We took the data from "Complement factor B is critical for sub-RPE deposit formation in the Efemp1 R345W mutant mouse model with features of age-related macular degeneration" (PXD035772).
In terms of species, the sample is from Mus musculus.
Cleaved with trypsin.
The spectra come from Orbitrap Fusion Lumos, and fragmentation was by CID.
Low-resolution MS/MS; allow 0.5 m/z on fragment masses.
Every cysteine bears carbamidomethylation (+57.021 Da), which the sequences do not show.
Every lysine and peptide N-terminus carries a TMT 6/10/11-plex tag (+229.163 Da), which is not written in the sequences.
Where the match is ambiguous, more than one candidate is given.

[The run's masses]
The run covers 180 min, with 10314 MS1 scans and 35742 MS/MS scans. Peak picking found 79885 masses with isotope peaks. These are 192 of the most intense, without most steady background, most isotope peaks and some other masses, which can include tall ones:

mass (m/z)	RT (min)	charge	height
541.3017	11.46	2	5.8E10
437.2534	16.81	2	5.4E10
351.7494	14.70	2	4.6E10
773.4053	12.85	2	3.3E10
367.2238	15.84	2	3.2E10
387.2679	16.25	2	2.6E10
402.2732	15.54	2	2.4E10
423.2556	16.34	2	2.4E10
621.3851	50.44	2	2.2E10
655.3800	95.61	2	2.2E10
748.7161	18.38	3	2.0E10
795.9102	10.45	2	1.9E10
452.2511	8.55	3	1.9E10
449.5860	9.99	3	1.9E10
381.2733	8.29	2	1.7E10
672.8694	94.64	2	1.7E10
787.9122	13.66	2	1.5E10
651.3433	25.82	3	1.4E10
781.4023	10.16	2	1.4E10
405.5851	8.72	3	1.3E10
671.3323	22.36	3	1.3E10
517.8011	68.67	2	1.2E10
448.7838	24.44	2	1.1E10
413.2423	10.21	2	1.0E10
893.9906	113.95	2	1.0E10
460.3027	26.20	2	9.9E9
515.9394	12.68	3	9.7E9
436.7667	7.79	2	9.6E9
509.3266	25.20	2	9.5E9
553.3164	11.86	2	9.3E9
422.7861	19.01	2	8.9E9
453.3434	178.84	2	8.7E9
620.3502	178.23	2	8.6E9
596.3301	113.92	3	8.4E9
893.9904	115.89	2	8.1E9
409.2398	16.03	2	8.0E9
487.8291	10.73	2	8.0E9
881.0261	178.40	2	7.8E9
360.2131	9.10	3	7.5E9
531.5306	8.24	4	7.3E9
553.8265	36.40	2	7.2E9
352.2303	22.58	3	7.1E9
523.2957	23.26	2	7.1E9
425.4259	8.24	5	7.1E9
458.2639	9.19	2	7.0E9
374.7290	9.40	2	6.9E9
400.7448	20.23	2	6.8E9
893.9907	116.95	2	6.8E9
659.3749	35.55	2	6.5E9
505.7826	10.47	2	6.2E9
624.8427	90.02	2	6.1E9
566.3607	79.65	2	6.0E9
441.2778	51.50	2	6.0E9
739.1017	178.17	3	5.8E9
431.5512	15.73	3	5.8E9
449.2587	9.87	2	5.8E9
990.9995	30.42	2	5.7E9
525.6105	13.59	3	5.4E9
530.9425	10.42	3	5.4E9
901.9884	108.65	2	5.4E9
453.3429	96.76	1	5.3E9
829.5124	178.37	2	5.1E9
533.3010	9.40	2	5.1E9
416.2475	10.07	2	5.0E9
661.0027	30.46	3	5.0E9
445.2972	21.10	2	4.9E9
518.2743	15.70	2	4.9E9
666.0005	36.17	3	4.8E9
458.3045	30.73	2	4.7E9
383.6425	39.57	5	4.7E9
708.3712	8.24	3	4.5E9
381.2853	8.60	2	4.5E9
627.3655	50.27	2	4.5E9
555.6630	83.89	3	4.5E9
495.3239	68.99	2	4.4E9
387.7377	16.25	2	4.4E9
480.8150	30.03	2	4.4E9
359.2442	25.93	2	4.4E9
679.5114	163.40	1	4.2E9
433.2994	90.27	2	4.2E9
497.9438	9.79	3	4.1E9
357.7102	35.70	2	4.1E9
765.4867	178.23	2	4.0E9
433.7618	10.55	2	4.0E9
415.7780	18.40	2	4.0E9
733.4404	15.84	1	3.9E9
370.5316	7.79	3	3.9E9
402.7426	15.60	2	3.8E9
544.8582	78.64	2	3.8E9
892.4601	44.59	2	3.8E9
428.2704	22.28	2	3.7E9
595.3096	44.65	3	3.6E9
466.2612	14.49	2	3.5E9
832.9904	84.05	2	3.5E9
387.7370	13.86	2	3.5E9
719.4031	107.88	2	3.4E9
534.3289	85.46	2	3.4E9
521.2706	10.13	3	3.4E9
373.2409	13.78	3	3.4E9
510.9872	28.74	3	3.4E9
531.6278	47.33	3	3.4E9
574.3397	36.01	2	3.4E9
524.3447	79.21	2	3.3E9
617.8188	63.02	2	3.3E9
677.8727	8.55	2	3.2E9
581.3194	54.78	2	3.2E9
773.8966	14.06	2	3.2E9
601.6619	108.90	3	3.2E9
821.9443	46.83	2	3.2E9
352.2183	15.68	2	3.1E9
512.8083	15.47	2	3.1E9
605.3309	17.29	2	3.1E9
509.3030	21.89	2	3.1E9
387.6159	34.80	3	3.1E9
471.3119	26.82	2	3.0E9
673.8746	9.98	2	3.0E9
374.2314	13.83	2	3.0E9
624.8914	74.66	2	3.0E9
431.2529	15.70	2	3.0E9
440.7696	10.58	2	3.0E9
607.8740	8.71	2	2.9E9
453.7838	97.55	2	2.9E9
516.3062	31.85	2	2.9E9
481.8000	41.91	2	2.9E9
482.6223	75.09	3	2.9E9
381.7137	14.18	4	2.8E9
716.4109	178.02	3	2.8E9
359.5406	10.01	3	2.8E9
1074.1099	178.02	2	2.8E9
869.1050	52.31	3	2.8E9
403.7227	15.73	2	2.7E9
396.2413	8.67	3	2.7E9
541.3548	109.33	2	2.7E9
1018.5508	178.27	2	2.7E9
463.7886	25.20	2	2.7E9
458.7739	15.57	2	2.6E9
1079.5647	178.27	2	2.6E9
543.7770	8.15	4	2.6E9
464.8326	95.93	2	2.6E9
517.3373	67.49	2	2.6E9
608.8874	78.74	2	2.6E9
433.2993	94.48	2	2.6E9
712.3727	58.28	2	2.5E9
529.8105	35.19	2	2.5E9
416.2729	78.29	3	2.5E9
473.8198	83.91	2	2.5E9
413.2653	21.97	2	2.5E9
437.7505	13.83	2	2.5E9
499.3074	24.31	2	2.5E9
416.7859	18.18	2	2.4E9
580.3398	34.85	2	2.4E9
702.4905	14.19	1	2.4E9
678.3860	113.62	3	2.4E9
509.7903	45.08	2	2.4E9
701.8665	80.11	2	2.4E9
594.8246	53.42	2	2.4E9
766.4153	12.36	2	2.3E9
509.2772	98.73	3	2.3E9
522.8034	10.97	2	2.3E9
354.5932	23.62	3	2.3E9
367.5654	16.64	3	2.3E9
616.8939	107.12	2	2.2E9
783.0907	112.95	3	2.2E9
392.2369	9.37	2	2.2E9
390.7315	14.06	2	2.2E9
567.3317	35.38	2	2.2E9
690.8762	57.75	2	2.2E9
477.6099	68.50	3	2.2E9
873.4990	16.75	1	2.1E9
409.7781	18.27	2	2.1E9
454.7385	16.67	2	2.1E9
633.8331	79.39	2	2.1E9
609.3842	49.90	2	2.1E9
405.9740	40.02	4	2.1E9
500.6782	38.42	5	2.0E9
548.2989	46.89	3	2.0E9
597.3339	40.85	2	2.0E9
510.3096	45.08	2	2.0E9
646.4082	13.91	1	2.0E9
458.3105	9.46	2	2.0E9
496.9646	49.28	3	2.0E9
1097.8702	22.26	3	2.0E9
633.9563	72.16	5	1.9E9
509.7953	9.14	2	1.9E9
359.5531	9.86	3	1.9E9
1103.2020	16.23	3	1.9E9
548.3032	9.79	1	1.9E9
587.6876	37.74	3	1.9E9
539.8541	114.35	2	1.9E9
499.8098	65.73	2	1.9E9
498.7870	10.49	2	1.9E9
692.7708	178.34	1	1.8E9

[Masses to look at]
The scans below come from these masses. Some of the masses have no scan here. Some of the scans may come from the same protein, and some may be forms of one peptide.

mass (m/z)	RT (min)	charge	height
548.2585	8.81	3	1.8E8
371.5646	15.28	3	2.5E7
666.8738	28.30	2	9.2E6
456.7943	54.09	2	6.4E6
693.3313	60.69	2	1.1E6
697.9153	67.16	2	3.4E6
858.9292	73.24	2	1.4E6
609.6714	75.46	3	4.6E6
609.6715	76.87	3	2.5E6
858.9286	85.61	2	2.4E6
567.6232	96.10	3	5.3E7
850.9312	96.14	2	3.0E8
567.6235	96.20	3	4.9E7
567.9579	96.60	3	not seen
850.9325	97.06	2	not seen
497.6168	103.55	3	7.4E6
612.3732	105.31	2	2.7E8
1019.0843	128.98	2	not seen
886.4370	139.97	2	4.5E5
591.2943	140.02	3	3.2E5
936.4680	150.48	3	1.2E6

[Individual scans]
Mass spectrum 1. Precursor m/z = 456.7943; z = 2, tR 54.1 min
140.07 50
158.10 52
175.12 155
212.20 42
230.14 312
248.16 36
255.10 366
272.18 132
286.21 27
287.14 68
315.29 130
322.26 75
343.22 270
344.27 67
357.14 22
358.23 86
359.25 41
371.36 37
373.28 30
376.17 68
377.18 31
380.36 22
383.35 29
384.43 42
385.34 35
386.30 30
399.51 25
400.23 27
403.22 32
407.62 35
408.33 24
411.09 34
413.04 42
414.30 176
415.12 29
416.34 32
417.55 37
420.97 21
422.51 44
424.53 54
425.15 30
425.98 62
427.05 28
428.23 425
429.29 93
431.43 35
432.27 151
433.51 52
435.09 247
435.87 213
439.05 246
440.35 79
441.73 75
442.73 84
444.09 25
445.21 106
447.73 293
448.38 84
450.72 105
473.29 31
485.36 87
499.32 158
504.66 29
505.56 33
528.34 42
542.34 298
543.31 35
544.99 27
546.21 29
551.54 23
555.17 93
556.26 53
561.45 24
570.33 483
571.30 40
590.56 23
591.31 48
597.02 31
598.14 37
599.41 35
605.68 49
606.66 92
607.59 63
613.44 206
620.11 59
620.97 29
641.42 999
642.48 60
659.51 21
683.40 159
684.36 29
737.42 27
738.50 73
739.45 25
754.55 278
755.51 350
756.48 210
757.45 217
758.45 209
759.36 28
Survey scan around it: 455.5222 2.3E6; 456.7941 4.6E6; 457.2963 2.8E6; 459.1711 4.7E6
Identified fragments:
y1: 175.12
y2: 272.18
y4: 428.23
y5: 499.32
y6: 570.33
b1: 343.22
b2: 414.30
b3: 485.36
b4: 542.34
b5: 641.42
b6: 738.50
y1-17: 158.10
y2-17: 255.10
a1: 315.29
a5: 613.44
prec-18(2+): 447.73
b2 13C: 415.12
y4 13C: 429.29
b4 13C: 543.31
y6 13C: 571.30
b5 13C: 642.48
b6 13C: 739.45
Call: LAAGVPR
How sure: 0.98
Protein: Transforming growth factor beta receptor type 3 (Tgfbr3, O88393)

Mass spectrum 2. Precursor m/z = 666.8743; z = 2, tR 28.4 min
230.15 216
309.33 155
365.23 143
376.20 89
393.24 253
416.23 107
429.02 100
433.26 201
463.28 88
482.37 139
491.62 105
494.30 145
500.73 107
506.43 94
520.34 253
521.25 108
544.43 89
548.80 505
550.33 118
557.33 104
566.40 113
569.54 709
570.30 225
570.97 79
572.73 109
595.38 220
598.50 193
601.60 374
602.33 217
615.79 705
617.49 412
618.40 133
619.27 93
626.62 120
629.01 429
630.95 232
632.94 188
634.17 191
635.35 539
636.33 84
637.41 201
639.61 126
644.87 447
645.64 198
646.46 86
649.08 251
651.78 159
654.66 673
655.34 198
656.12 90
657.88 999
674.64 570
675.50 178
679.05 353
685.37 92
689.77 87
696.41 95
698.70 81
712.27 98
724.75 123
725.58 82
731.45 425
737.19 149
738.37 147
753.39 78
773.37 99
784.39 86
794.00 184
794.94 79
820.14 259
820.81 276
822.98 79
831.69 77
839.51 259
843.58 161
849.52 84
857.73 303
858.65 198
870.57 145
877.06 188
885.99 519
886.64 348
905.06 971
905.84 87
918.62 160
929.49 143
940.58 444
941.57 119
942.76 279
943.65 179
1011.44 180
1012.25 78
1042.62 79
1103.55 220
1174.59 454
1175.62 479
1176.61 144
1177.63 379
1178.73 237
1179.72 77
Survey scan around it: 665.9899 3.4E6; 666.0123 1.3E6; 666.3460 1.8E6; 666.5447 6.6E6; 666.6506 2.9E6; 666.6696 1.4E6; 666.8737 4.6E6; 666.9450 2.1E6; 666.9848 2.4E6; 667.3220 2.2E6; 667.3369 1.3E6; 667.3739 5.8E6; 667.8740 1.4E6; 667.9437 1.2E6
Identified fragments:
y1: 376.20
y2: 463.28
y3: 550.33
y4: 637.41
y6: 839.51
y7: 940.58
b1: 393.24
b2: 494.30
b3: 595.38
b4: 696.41
b6: 870.57
a1: 365.23
prec-18(2+): 657.88
y7 13C: 941.57
Call: YTTTSSSK
How sure: 0.90
Protein: Keratin, type II cytoskeletal 6A (Krt6a, P50446) (or a close relative)

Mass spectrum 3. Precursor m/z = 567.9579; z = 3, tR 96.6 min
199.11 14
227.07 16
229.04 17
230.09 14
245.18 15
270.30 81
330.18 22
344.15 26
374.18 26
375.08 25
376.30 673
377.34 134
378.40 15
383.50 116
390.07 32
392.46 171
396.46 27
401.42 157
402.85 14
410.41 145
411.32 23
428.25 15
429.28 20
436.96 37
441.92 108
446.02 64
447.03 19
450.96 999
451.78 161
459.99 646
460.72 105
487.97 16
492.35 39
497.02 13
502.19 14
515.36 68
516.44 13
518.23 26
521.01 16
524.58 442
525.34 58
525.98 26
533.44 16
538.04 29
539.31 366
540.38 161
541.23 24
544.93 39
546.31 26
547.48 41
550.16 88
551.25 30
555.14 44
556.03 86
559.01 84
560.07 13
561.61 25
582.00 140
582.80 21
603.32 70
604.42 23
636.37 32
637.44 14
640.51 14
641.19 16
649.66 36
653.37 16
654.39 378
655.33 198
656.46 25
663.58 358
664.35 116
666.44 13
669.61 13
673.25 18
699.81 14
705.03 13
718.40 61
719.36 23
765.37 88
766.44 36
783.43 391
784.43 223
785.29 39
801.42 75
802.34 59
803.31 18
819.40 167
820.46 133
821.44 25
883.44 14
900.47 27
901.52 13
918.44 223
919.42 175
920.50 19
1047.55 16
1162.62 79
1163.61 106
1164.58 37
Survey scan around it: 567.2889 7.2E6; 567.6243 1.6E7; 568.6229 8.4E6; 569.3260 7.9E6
Identified fragments:
y1: 376.30
y2: 539.31
y2(2+): 270.30
y3: 654.39
y4: 783.43
y4(2+): 392.46
y5(2+): 441.92
y6(2+): 492.35
y7(2+): 550.16
b1: 344.15
b3: 603.32
b4: 718.40
b5: 819.40
b5(2+): 410.41
b6: 918.44
b6(2+): 459.99
b7: 1047.55
b7(2+): 524.58
b8: 1162.62
b8(2+): 582.00
b9(2+): 663.58
y3-18: 636.37
y4-18: 765.37
b5-18: 801.42
b5-18(2+): 401.42
b6-18: 900.47
b6-18(2+): 450.96
b7-18(2+): 515.36
y1 13C: 377.34
y2 13C: 540.38
b3 13C: 604.42
y3-18 13C: 637.44
y3 13C: 655.33
b4 13C: 719.36
y4 13C: 784.43
b6-18 13C: 901.52
Call: NMQDTVEDYK picked at isotope +1
How sure: 0.99
Protein: Keratin, type II cytoskeletal 6A (Krt6a, P50446) (or a close relative)

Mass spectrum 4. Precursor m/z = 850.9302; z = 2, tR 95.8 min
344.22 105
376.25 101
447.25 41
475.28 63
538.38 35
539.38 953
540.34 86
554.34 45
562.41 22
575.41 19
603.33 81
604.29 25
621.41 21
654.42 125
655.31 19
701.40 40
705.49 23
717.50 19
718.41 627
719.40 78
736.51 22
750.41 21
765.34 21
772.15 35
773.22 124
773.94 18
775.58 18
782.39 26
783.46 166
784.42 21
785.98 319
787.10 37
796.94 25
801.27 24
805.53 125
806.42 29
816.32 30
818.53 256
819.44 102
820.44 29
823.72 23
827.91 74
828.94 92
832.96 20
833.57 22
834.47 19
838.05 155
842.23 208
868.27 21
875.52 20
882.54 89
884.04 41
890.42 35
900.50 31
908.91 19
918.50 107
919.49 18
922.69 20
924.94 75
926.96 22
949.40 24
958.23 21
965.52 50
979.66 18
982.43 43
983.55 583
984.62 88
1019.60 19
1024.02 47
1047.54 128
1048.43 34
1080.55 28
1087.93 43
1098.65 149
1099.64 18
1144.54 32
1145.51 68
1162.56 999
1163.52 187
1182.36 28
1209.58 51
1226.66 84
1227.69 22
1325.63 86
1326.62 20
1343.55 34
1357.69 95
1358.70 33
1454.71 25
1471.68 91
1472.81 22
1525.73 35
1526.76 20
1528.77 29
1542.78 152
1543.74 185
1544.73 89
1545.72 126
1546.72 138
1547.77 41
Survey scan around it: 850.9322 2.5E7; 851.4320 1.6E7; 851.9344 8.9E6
Identified fragments:
y1: 376.25
y2: 539.38
y3: 654.42
y4: 783.46
y5: 882.54
y6: 983.55
y7: 1098.65
y8: 1226.66
y9: 1357.69
b1: 344.22
b2: 475.28
b3: 603.33
b4: 718.41
b5: 819.44
b6: 918.50
b7: 1047.54
b8: 1162.56
b9: 1325.63
y4-18: 765.34
y6-18: 965.52
y7-18: 1080.55
y8-17: 1209.58
b4-17: 701.40
b6-18: 900.50
b8-18: 1144.54
b8-17: 1145.51
a2: 447.25
a3: 575.41
prec-18(2+): 842.23
y2 13C: 540.34
b3 13C: 604.29
y3 13C: 655.31
b4 13C: 719.40
y4 13C: 784.42
b5 13C: 820.44
b6 13C: 919.49
y6 13C: 984.62
b7 13C: 1048.43
y7 13C: 1099.64
b8 13C: 1163.52
y8 13C: 1227.69
b9 13C: 1326.62
y9 13C: 1358.70
Call: NMQDTVEDYK
How sure: 0.99
Protein: Keratin, type II cytoskeletal 6A (Krt6a, P50446) (or a close relative)

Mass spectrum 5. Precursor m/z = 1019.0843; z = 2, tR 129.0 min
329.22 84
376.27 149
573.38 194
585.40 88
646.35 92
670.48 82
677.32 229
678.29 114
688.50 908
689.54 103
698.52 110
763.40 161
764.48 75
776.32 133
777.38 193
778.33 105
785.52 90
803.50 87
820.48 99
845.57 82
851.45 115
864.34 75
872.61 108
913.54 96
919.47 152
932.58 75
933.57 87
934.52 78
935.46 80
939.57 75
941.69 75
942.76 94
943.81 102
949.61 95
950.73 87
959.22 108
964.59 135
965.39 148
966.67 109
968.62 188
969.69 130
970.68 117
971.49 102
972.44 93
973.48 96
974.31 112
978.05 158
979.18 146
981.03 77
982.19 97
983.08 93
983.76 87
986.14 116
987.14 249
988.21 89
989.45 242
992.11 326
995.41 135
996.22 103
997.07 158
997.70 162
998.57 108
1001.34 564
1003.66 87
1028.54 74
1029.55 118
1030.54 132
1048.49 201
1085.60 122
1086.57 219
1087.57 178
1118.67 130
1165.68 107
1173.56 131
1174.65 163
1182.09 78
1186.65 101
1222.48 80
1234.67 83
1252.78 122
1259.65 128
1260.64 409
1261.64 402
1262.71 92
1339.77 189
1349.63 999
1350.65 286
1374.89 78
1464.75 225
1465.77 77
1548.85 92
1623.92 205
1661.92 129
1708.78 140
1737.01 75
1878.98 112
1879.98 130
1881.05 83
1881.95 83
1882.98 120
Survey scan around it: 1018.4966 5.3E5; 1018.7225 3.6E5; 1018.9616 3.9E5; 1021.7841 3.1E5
Identified fragments:
y1: 376.27
y4: 677.32
y6: 851.45
y7: 964.59
y10: 1165.68
y11: 1252.78
y12: 1339.77
y16: 1623.92
y17: 1737.01
b5: 585.40
b6: 698.52
b7: 785.52
b8: 872.61
b12: 1186.65
b16: 1548.85
b17: 1661.92
y3-17: 573.38
y8-18: 1003.66
y11-18: 1234.67
b9-18: 941.69
a6 or y12(2+): 670.48
y4 13C: 678.29
Call: AIGGGLSSSGGLSSSTIK
How sure: 0.90
Protein: Keratin, type II cytoskeletal 6A (Krt6a, P50446) (or a close relative)

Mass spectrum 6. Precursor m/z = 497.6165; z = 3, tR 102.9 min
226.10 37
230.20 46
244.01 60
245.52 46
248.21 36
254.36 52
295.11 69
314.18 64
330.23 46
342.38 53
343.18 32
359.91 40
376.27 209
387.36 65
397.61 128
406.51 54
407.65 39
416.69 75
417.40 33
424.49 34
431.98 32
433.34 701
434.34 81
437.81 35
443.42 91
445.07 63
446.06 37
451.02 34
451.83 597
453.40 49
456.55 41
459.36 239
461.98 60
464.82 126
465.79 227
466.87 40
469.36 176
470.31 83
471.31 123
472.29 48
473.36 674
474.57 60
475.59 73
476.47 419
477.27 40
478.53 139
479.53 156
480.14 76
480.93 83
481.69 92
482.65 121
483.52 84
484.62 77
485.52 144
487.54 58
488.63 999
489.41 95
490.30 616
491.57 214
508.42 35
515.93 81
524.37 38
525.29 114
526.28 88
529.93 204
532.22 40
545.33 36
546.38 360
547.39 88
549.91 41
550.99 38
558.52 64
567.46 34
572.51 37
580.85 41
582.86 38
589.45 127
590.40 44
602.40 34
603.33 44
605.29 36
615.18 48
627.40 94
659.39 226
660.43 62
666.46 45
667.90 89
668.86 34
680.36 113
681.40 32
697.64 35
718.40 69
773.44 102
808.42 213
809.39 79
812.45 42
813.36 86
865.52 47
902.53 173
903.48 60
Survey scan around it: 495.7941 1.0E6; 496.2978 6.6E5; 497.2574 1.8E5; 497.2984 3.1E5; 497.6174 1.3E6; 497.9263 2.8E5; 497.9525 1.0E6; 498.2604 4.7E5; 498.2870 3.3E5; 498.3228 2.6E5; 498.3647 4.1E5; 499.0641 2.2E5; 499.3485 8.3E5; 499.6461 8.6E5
Identified fragments:
y1: 376.27
y2: 490.30
y3: 589.45
y4: 718.40
y6(2+): 473.36
b3: 546.38
b4: 659.39
b5: 773.44
b6: 902.53
b6(2+): 451.83
b3 13C: 547.39
y3 13C: 590.40
b4 13C: 660.43
b6 13C: 903.48
Call: MNALNEVNK
How sure: 0.99
Protein: Ubiquitin carboxyl-terminal hydrolase 9X (Usp9x, P70398)

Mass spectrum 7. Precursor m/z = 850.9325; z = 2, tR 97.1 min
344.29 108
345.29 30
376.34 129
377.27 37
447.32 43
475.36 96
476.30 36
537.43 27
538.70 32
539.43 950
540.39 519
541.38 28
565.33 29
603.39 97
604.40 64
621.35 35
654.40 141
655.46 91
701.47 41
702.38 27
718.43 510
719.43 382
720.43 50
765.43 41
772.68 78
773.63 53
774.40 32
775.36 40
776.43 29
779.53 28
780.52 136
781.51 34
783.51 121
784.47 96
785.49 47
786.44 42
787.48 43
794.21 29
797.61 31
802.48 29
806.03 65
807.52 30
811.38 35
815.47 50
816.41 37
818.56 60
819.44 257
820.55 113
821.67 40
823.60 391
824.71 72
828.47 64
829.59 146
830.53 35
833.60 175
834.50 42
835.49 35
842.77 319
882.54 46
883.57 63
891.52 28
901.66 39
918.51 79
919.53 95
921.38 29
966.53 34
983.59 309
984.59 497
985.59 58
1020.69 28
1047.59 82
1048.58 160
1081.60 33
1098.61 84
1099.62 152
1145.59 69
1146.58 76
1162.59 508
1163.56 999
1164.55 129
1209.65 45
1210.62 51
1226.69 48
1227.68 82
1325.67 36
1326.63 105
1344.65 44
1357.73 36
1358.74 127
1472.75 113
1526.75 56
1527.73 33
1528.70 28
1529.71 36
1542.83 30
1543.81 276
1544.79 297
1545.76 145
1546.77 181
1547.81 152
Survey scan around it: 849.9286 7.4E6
Same precursor as scan 4. Shared peaks include that scan's y2, y3, y4, y5, y6, y7, y8 and y9.
Identified fragments:
y1: 376.34
y2: 539.43
y3: 654.40
y4: 783.51
y5: 882.54
y6: 983.59
y7: 1098.61
y8: 1226.69
y9: 1357.73
b1: 344.29
b2: 475.36
b3: 603.39
b4: 718.43
b5: 819.44
b6: 918.51
b7: 1047.59
b8: 1162.59
b9: 1325.67
y4-18: 765.43
y6-17: 966.53
y7-17: 1081.60
y8-17: 1209.65
b4-17: 701.47
b5-17: 802.48
b8-17: 1145.59
a2: 447.32
y1 13C: 377.27
b2 13C: 476.30
b5 13C: 820.55
Call: NMQDTVEDYK
How sure: 0.99
Protein: Keratin, type II cytoskeletal 6A (Krt6a, P50446) (or a close relative)

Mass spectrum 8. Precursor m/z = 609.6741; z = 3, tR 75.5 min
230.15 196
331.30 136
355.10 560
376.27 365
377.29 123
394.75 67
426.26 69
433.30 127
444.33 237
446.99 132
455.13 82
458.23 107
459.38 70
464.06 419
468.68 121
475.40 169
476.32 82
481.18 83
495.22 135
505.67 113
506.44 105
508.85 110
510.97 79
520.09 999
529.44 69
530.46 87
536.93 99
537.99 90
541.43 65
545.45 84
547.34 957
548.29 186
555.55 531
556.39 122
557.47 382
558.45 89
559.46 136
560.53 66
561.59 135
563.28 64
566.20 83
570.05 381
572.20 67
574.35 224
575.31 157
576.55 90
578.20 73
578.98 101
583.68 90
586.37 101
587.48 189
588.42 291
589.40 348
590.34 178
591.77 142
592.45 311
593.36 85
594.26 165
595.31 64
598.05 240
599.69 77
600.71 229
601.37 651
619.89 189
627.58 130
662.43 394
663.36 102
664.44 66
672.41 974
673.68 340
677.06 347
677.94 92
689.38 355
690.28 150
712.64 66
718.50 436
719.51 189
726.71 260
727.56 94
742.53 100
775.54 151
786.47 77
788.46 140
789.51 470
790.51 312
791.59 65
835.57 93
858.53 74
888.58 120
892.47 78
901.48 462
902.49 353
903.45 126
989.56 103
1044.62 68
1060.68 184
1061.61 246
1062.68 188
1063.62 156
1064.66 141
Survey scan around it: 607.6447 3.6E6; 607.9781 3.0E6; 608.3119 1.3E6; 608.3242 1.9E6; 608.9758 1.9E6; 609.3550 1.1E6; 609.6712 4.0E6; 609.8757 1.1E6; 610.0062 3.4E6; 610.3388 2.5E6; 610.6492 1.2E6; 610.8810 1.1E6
Identified fragments:
y1: 376.27
y2: 475.40
y3: 589.40
y4: 718.50
y5: 789.51
y6(2+): 464.06
y8(2+): 570.05
y9(2+): 627.58
b1: 331.30
b3: 574.35
b4: 689.38
b5: 788.46
b6: 901.48
b8(2+): 555.55
b9(2+): 619.89
b10(2+): 677.06
b7-18(2+): 510.97
b7(2+) or y7(2+): 520.09
y1 13C: 377.29
y3 13C: 590.34
b4 13C: 690.28
y4 13C: 719.51
y5 13C: 790.51
Call: TQN[Deamidated]DVLHAENVK
How sure: 0.90
Not ruled out: TQ[Deamidated]NDVLHAENVK (confidence 0.10)
Positional isomers that this scan does not fully resolve.
Protein: Radixin (Rdx, P26043)

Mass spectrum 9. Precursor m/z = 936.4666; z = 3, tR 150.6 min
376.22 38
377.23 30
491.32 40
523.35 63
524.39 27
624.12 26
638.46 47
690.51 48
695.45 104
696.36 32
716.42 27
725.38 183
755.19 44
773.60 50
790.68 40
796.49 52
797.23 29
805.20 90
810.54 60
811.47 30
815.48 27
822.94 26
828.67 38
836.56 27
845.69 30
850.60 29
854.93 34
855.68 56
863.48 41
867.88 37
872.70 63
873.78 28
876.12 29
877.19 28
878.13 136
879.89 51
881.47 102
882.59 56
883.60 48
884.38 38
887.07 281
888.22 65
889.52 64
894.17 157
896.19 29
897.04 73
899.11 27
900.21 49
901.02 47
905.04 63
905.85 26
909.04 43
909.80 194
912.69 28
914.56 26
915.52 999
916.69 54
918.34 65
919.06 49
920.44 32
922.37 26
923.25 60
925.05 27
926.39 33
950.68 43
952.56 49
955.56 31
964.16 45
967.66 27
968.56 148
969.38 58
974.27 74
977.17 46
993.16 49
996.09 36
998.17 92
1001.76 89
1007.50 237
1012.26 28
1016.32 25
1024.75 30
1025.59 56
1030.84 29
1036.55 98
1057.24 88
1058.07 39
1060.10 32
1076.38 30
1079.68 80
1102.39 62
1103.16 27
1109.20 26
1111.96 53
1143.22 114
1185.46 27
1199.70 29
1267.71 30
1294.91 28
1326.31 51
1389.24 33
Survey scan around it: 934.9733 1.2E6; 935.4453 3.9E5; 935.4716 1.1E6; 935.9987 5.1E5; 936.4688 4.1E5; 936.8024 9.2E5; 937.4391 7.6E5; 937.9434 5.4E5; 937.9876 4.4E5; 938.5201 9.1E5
Identified fragments: -
Call: no peptide assigned

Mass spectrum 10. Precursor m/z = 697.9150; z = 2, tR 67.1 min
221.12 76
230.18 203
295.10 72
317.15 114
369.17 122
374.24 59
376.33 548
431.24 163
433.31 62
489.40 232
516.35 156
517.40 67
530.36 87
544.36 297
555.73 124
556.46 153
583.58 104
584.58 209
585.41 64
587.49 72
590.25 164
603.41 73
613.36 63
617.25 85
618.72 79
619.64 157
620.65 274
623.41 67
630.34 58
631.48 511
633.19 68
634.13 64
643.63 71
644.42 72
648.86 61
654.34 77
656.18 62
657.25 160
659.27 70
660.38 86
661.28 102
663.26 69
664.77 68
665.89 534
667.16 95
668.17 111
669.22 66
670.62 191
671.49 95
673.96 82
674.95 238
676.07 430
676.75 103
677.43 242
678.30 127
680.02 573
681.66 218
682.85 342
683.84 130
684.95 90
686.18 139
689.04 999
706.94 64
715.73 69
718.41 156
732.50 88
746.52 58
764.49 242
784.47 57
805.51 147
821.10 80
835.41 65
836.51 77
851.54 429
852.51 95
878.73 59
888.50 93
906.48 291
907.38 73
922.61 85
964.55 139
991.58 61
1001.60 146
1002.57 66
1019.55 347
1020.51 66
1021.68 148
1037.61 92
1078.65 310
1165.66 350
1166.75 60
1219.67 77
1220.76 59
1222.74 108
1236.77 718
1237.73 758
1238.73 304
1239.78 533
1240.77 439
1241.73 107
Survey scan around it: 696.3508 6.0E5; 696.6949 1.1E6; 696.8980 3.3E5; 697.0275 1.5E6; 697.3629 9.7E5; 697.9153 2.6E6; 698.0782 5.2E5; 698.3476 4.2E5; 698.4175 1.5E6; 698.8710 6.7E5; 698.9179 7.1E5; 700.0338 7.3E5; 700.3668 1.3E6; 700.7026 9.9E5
Relative to scan 5, this peptide measures about 642.34 Da lighter. Shared peaks include that scan's y1, y4, y6 and y7. Moved by the same mass: that scan's b12 to 544.36 (b4 here), b16 to 906.48 (b8 here), b17 to 1019.55 (b9 here).
Identified fragments:
y1: 376.33
y2: 489.40
y4: 677.43
y5: 764.49
y6: 851.54
y7: 964.55
y8: 1021.68
y9: 1078.65
b1: 317.15
b2: 374.24
b3: 431.24
b4: 544.36
b5: 631.48
b6: 718.41
b7: 805.51
b8: 906.48
b9: 1019.55
y5-18: 746.52
b5-18: 613.36
b8-18: 888.50
b9-18: 1001.60
a4: 516.35
a5: 603.41
a9: 991.58
prec-18(2+): 689.04
y4 13C: 678.30
y6 13C: 852.51
b8 13C: 907.38
b9 13C: 1020.51
Call: SGGLSSSTIK
How sure: 0.99
Protein: Keratin, type II cytoskeletal 6A (Krt6a, P50446) (or a close relative)

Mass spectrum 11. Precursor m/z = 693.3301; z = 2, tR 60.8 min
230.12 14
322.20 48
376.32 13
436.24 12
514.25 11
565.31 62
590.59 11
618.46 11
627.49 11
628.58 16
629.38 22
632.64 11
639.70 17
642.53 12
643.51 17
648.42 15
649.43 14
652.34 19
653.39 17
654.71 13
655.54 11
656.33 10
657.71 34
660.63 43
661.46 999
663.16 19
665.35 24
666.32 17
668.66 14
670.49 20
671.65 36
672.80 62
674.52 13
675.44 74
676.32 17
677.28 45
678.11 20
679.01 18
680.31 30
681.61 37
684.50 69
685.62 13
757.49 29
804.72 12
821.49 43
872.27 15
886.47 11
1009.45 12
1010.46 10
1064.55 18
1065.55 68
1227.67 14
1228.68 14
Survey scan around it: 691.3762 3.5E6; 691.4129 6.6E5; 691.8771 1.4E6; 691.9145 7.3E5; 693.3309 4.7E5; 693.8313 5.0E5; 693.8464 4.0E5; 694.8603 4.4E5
Identified fragments:
y2: 322.20
y4: 565.31
y5: 680.31
b5: 821.49
prec-18(2+): 684.50
Call: M[Oxidation]SIEDENFR
How sure: 0.90
Protein: Zinc finger CCCH domain-containing protein 14 (Zc3h14, Q8BJ05)

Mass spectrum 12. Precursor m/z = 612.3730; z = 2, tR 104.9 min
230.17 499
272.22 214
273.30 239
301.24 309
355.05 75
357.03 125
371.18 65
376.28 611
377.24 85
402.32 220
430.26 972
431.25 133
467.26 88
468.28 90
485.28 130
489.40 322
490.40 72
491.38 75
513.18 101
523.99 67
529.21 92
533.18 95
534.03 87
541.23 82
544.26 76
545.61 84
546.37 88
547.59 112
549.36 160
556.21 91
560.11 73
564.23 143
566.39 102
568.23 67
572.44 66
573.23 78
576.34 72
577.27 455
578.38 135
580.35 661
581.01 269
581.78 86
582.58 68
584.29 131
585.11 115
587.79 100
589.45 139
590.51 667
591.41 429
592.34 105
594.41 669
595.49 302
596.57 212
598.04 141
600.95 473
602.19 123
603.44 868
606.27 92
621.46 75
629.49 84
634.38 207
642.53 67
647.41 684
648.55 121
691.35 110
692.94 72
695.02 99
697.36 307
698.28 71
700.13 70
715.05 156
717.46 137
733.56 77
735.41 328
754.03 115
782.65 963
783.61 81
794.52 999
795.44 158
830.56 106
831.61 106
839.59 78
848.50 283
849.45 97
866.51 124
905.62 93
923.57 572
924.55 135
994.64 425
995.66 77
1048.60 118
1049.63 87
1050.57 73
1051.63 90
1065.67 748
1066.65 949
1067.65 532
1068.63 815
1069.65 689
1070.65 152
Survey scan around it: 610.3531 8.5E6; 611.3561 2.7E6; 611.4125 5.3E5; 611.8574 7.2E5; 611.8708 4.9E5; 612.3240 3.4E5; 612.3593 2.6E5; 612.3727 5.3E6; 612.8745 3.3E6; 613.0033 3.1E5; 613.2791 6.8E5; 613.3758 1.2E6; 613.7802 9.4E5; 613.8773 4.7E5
Identified fragments:
y1: 376.28
y2: 489.40
y3: 590.51
y4: 647.41
y5: 794.52
y6: 923.57
b1: 301.24
b2: 430.26
b3: 577.27
b4: 634.38
b5: 735.41
b6: 848.50
y3-18: 572.44
b5-18: 717.46
b6-18: 830.56
a1: 273.30
a2: 402.32
a3: 549.36
prec-18(2+): 603.44
y1 13C: 377.24
b2 13C: 431.25
y2 13C: 490.40
b3 13C: 578.38
y4 13C: 648.55
y5 13C: 795.44
b6 13C: 849.45
y6 13C: 924.55
Call: AEFGTLK
How sure: 0.99
Protein: THO complex subunit 4 (Alyref, O08583) (or a close relative)

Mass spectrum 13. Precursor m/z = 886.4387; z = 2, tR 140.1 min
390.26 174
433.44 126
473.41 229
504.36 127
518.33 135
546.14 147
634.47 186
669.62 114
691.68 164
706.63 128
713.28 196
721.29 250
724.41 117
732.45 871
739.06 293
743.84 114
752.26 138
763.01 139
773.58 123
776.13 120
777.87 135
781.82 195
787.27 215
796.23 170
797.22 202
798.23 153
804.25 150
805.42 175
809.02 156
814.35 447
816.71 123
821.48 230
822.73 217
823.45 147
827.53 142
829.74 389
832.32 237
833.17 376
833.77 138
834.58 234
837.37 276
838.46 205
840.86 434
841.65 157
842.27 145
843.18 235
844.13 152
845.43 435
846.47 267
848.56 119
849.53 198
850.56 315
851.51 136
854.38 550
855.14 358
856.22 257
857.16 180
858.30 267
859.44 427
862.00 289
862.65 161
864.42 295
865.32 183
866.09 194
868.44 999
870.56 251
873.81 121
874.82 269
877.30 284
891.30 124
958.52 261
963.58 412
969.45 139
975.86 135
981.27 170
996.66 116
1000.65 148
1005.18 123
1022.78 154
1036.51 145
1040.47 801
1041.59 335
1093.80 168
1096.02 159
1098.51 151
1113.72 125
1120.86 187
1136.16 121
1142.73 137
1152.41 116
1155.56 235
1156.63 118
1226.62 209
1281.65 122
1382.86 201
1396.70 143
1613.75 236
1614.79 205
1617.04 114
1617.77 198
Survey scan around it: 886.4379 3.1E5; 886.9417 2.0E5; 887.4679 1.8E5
Identified fragments:
y6: 713.28
y7: 814.35
y9: 1040.47
y10: 1155.56
y11: 1226.62
b1: 390.26
b5: 732.45
b6: 845.43
b7: 958.52
a3: 518.33
b6 13C: 846.47
y9 13C: 1041.59
y10 13C: 1156.63
Call: CGVADLITTCYGGR
How sure: 0.99
Protein: Glycerol-3-phosphate dehydrogenase 1-like protein (Gpd1l, Q3ULJ0) (or a close relative)

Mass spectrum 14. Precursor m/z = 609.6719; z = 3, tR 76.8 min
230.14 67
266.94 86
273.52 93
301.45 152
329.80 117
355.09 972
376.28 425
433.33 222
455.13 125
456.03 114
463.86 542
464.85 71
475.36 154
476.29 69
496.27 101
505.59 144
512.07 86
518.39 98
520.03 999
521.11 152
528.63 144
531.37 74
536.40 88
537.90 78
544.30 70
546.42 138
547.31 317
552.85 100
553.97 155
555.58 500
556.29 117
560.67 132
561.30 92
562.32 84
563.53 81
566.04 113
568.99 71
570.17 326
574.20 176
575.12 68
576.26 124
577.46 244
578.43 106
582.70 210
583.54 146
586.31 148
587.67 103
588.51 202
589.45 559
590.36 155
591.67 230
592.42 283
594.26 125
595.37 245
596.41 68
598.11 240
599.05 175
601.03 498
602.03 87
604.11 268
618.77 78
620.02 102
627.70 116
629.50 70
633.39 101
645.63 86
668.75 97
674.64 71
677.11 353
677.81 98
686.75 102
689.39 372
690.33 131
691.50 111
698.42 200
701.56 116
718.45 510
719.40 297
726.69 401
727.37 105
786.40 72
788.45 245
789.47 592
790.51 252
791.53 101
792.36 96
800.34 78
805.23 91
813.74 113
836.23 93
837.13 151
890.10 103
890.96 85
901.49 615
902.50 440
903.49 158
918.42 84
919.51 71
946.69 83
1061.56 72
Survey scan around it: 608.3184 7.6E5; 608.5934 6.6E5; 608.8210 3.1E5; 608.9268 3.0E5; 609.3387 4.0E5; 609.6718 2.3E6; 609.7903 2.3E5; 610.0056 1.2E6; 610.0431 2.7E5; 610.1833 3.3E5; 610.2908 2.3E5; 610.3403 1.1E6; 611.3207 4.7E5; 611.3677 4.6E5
The same precursor as scan 8. Shared peaks include scan 8's b10(2+), y1, y2, y3, y4, y5, y6(2+) and y8(2+).
Identified fragments:
y1: 376.28
y2: 475.36
y3: 589.45
y4: 718.45
y5: 789.47
y6(2+): 463.86
y8(2+): 570.17
b2(2+): 230.14
b4: 689.39
b5: 788.45
b6: 901.49
b7(2+): 520.03
b8(2+): 555.58
b9(2+): 620.02
b10(2+): 677.11
b11(2+): 726.69
b3-18: 556.29
b8-18(2+) or a3: 546.42
y3 13C: 590.36
b4 13C: 690.33
y4 13C: 719.40
y5 13C: 790.51
b6 13C: 902.50
Call: TQN[Deamidated]DVLHAENVK
How sure: 0.75
Not ruled out: TQ[Deamidated]NDVLHAENVK (confidence 0.20)
Positional isomers that this scan does not fully resolve.
Protein: Radixin (Rdx, P26043)

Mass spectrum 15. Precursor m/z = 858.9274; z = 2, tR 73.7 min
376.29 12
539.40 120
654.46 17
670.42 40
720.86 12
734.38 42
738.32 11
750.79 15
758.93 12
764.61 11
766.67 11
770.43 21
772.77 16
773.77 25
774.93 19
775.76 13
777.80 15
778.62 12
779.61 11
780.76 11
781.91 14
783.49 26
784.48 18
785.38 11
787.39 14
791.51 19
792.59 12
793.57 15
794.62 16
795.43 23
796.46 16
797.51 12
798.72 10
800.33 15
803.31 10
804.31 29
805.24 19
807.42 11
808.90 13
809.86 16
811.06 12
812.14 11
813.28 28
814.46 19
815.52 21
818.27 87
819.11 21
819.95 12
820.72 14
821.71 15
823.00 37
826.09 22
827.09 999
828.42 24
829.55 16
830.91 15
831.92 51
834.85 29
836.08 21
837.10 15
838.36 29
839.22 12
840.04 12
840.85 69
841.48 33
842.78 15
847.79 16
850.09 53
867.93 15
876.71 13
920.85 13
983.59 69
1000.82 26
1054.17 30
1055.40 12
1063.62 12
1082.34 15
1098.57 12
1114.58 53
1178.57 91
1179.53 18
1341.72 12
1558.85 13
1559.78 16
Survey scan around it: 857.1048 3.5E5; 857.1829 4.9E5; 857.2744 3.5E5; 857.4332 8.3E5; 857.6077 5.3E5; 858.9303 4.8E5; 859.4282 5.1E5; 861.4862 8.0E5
Relative to scan 7, this peptide measures about 15.99 Da heavier. Shared peaks include that scan's y2, y4 and y6. Moved by the same mass: that scan's b4 to 734.38, b8 to 1178.57.
Identified fragments:
y2: 539.40
y4: 783.49
y6: 983.59
b4: 734.38
b8: 1178.57
b5-17: 818.27
prec-18(2+): 850.09
b5-17 13C: 819.11
b8 13C: 1179.53
Call: NM[Oxidation]QDTVEDYK
How sure: 0.90
Protein: Keratin, type II cytoskeletal 6A (Krt6a, P50446) (or a close relative)

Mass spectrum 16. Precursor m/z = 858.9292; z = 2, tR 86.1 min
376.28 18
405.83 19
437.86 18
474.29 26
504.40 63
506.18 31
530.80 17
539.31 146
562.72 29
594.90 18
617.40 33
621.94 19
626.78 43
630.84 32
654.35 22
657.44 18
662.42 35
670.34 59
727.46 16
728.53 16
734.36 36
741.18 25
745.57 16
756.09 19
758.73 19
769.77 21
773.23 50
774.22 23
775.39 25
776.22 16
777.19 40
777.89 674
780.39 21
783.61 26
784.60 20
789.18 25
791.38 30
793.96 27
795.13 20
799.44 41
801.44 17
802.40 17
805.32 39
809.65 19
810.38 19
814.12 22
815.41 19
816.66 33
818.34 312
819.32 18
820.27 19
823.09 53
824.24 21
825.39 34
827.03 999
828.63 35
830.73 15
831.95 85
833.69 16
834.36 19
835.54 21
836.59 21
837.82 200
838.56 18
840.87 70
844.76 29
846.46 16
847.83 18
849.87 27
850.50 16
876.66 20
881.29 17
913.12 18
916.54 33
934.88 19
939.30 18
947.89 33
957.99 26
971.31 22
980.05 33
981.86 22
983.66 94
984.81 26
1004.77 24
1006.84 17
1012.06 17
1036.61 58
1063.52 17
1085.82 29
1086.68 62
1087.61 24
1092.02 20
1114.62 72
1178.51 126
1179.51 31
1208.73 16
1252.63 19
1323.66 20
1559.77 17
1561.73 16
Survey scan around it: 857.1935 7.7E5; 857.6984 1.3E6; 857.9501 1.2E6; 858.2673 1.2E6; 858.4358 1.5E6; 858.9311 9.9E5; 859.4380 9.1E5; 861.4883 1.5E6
The same precursor as scan 15, but 12 min later. Recurring here: scan 15's b4, b8, y2, y4 and y6.
Identified fragments:
y2: 539.31
y3: 654.35
y4: 783.61
y6: 983.66
b4: 734.36
b5: 835.54
b8: 1178.51
b2-17: 474.29
b5-17: 818.34
b6-18: 916.54
b9-18: 1323.66
b5-17 13C: 819.32
y6 13C: 984.81
b8 13C: 1179.51
Call: NM[Oxidation]QDTVEDYK
How sure: 0.90
Protein: Keratin, type II cytoskeletal 6A (Krt6a, P50446) (or a close relative)

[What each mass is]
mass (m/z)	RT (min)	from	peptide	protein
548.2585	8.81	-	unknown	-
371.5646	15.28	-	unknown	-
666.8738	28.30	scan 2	YTTTSSSK	Krt6a (or a close relative)
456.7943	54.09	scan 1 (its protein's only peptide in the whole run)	LAAGVPR	Tgfbr3 (rests on one peptide)
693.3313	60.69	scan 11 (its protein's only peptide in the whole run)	M[Oxidation]SIEDENFR	Zc3h14 (rests on one peptide)
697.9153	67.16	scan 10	SGGLSSSTIK	Krt6a (or a close relative)
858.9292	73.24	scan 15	NM[Oxidation]QDTVEDYK	Krt6a (or a close relative)
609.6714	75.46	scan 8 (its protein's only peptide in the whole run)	TQN[Deamidated]DVLHAENVK (site uncertain)	Rdx (rests on one peptide)
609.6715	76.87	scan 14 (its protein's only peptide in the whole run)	TQN[Deamidated]DVLHAENVK (site uncertain)	Rdx (rests on one peptide)
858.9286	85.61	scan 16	NM[Oxidation]QDTVEDYK	Krt6a (or a close relative)
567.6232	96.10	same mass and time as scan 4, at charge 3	NMQDTVEDYK	Krt6a (or a close relative)
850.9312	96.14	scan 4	NMQDTVEDYK	Krt6a (or a close relative)
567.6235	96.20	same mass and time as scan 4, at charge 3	NMQDTVEDYK	Krt6a (or a close relative)
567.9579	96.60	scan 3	NMQDTVEDYK picked at isotope +1	Krt6a (or a close relative)
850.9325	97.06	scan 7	NMQDTVEDYK	Krt6a (or a close relative)
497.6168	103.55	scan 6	MNALNEVNK	Usp9x
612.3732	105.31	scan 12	AEFGTLK	Alyref (or a close relative)
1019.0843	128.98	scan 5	AIGGGLSSSGGLSSSTIK	Krt6a (or a close relative)
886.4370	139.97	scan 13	CGVADLITTCYGGR	Gpd1l (or a close relative)
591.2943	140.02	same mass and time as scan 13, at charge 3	CGVADLITTCYGGR	Gpd1l (or a close relative)
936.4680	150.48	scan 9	unknown	-

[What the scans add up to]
- Scans 2, 3, 4, 5, 7, 10, 15 and 16: 4 peptides of Keratin, type II cytoskeletal 6A (Krt6a, P50446). These scans cover residues 230-239 and 523-548 of its 553 residues. 3 of the peptides could also come from a close relative.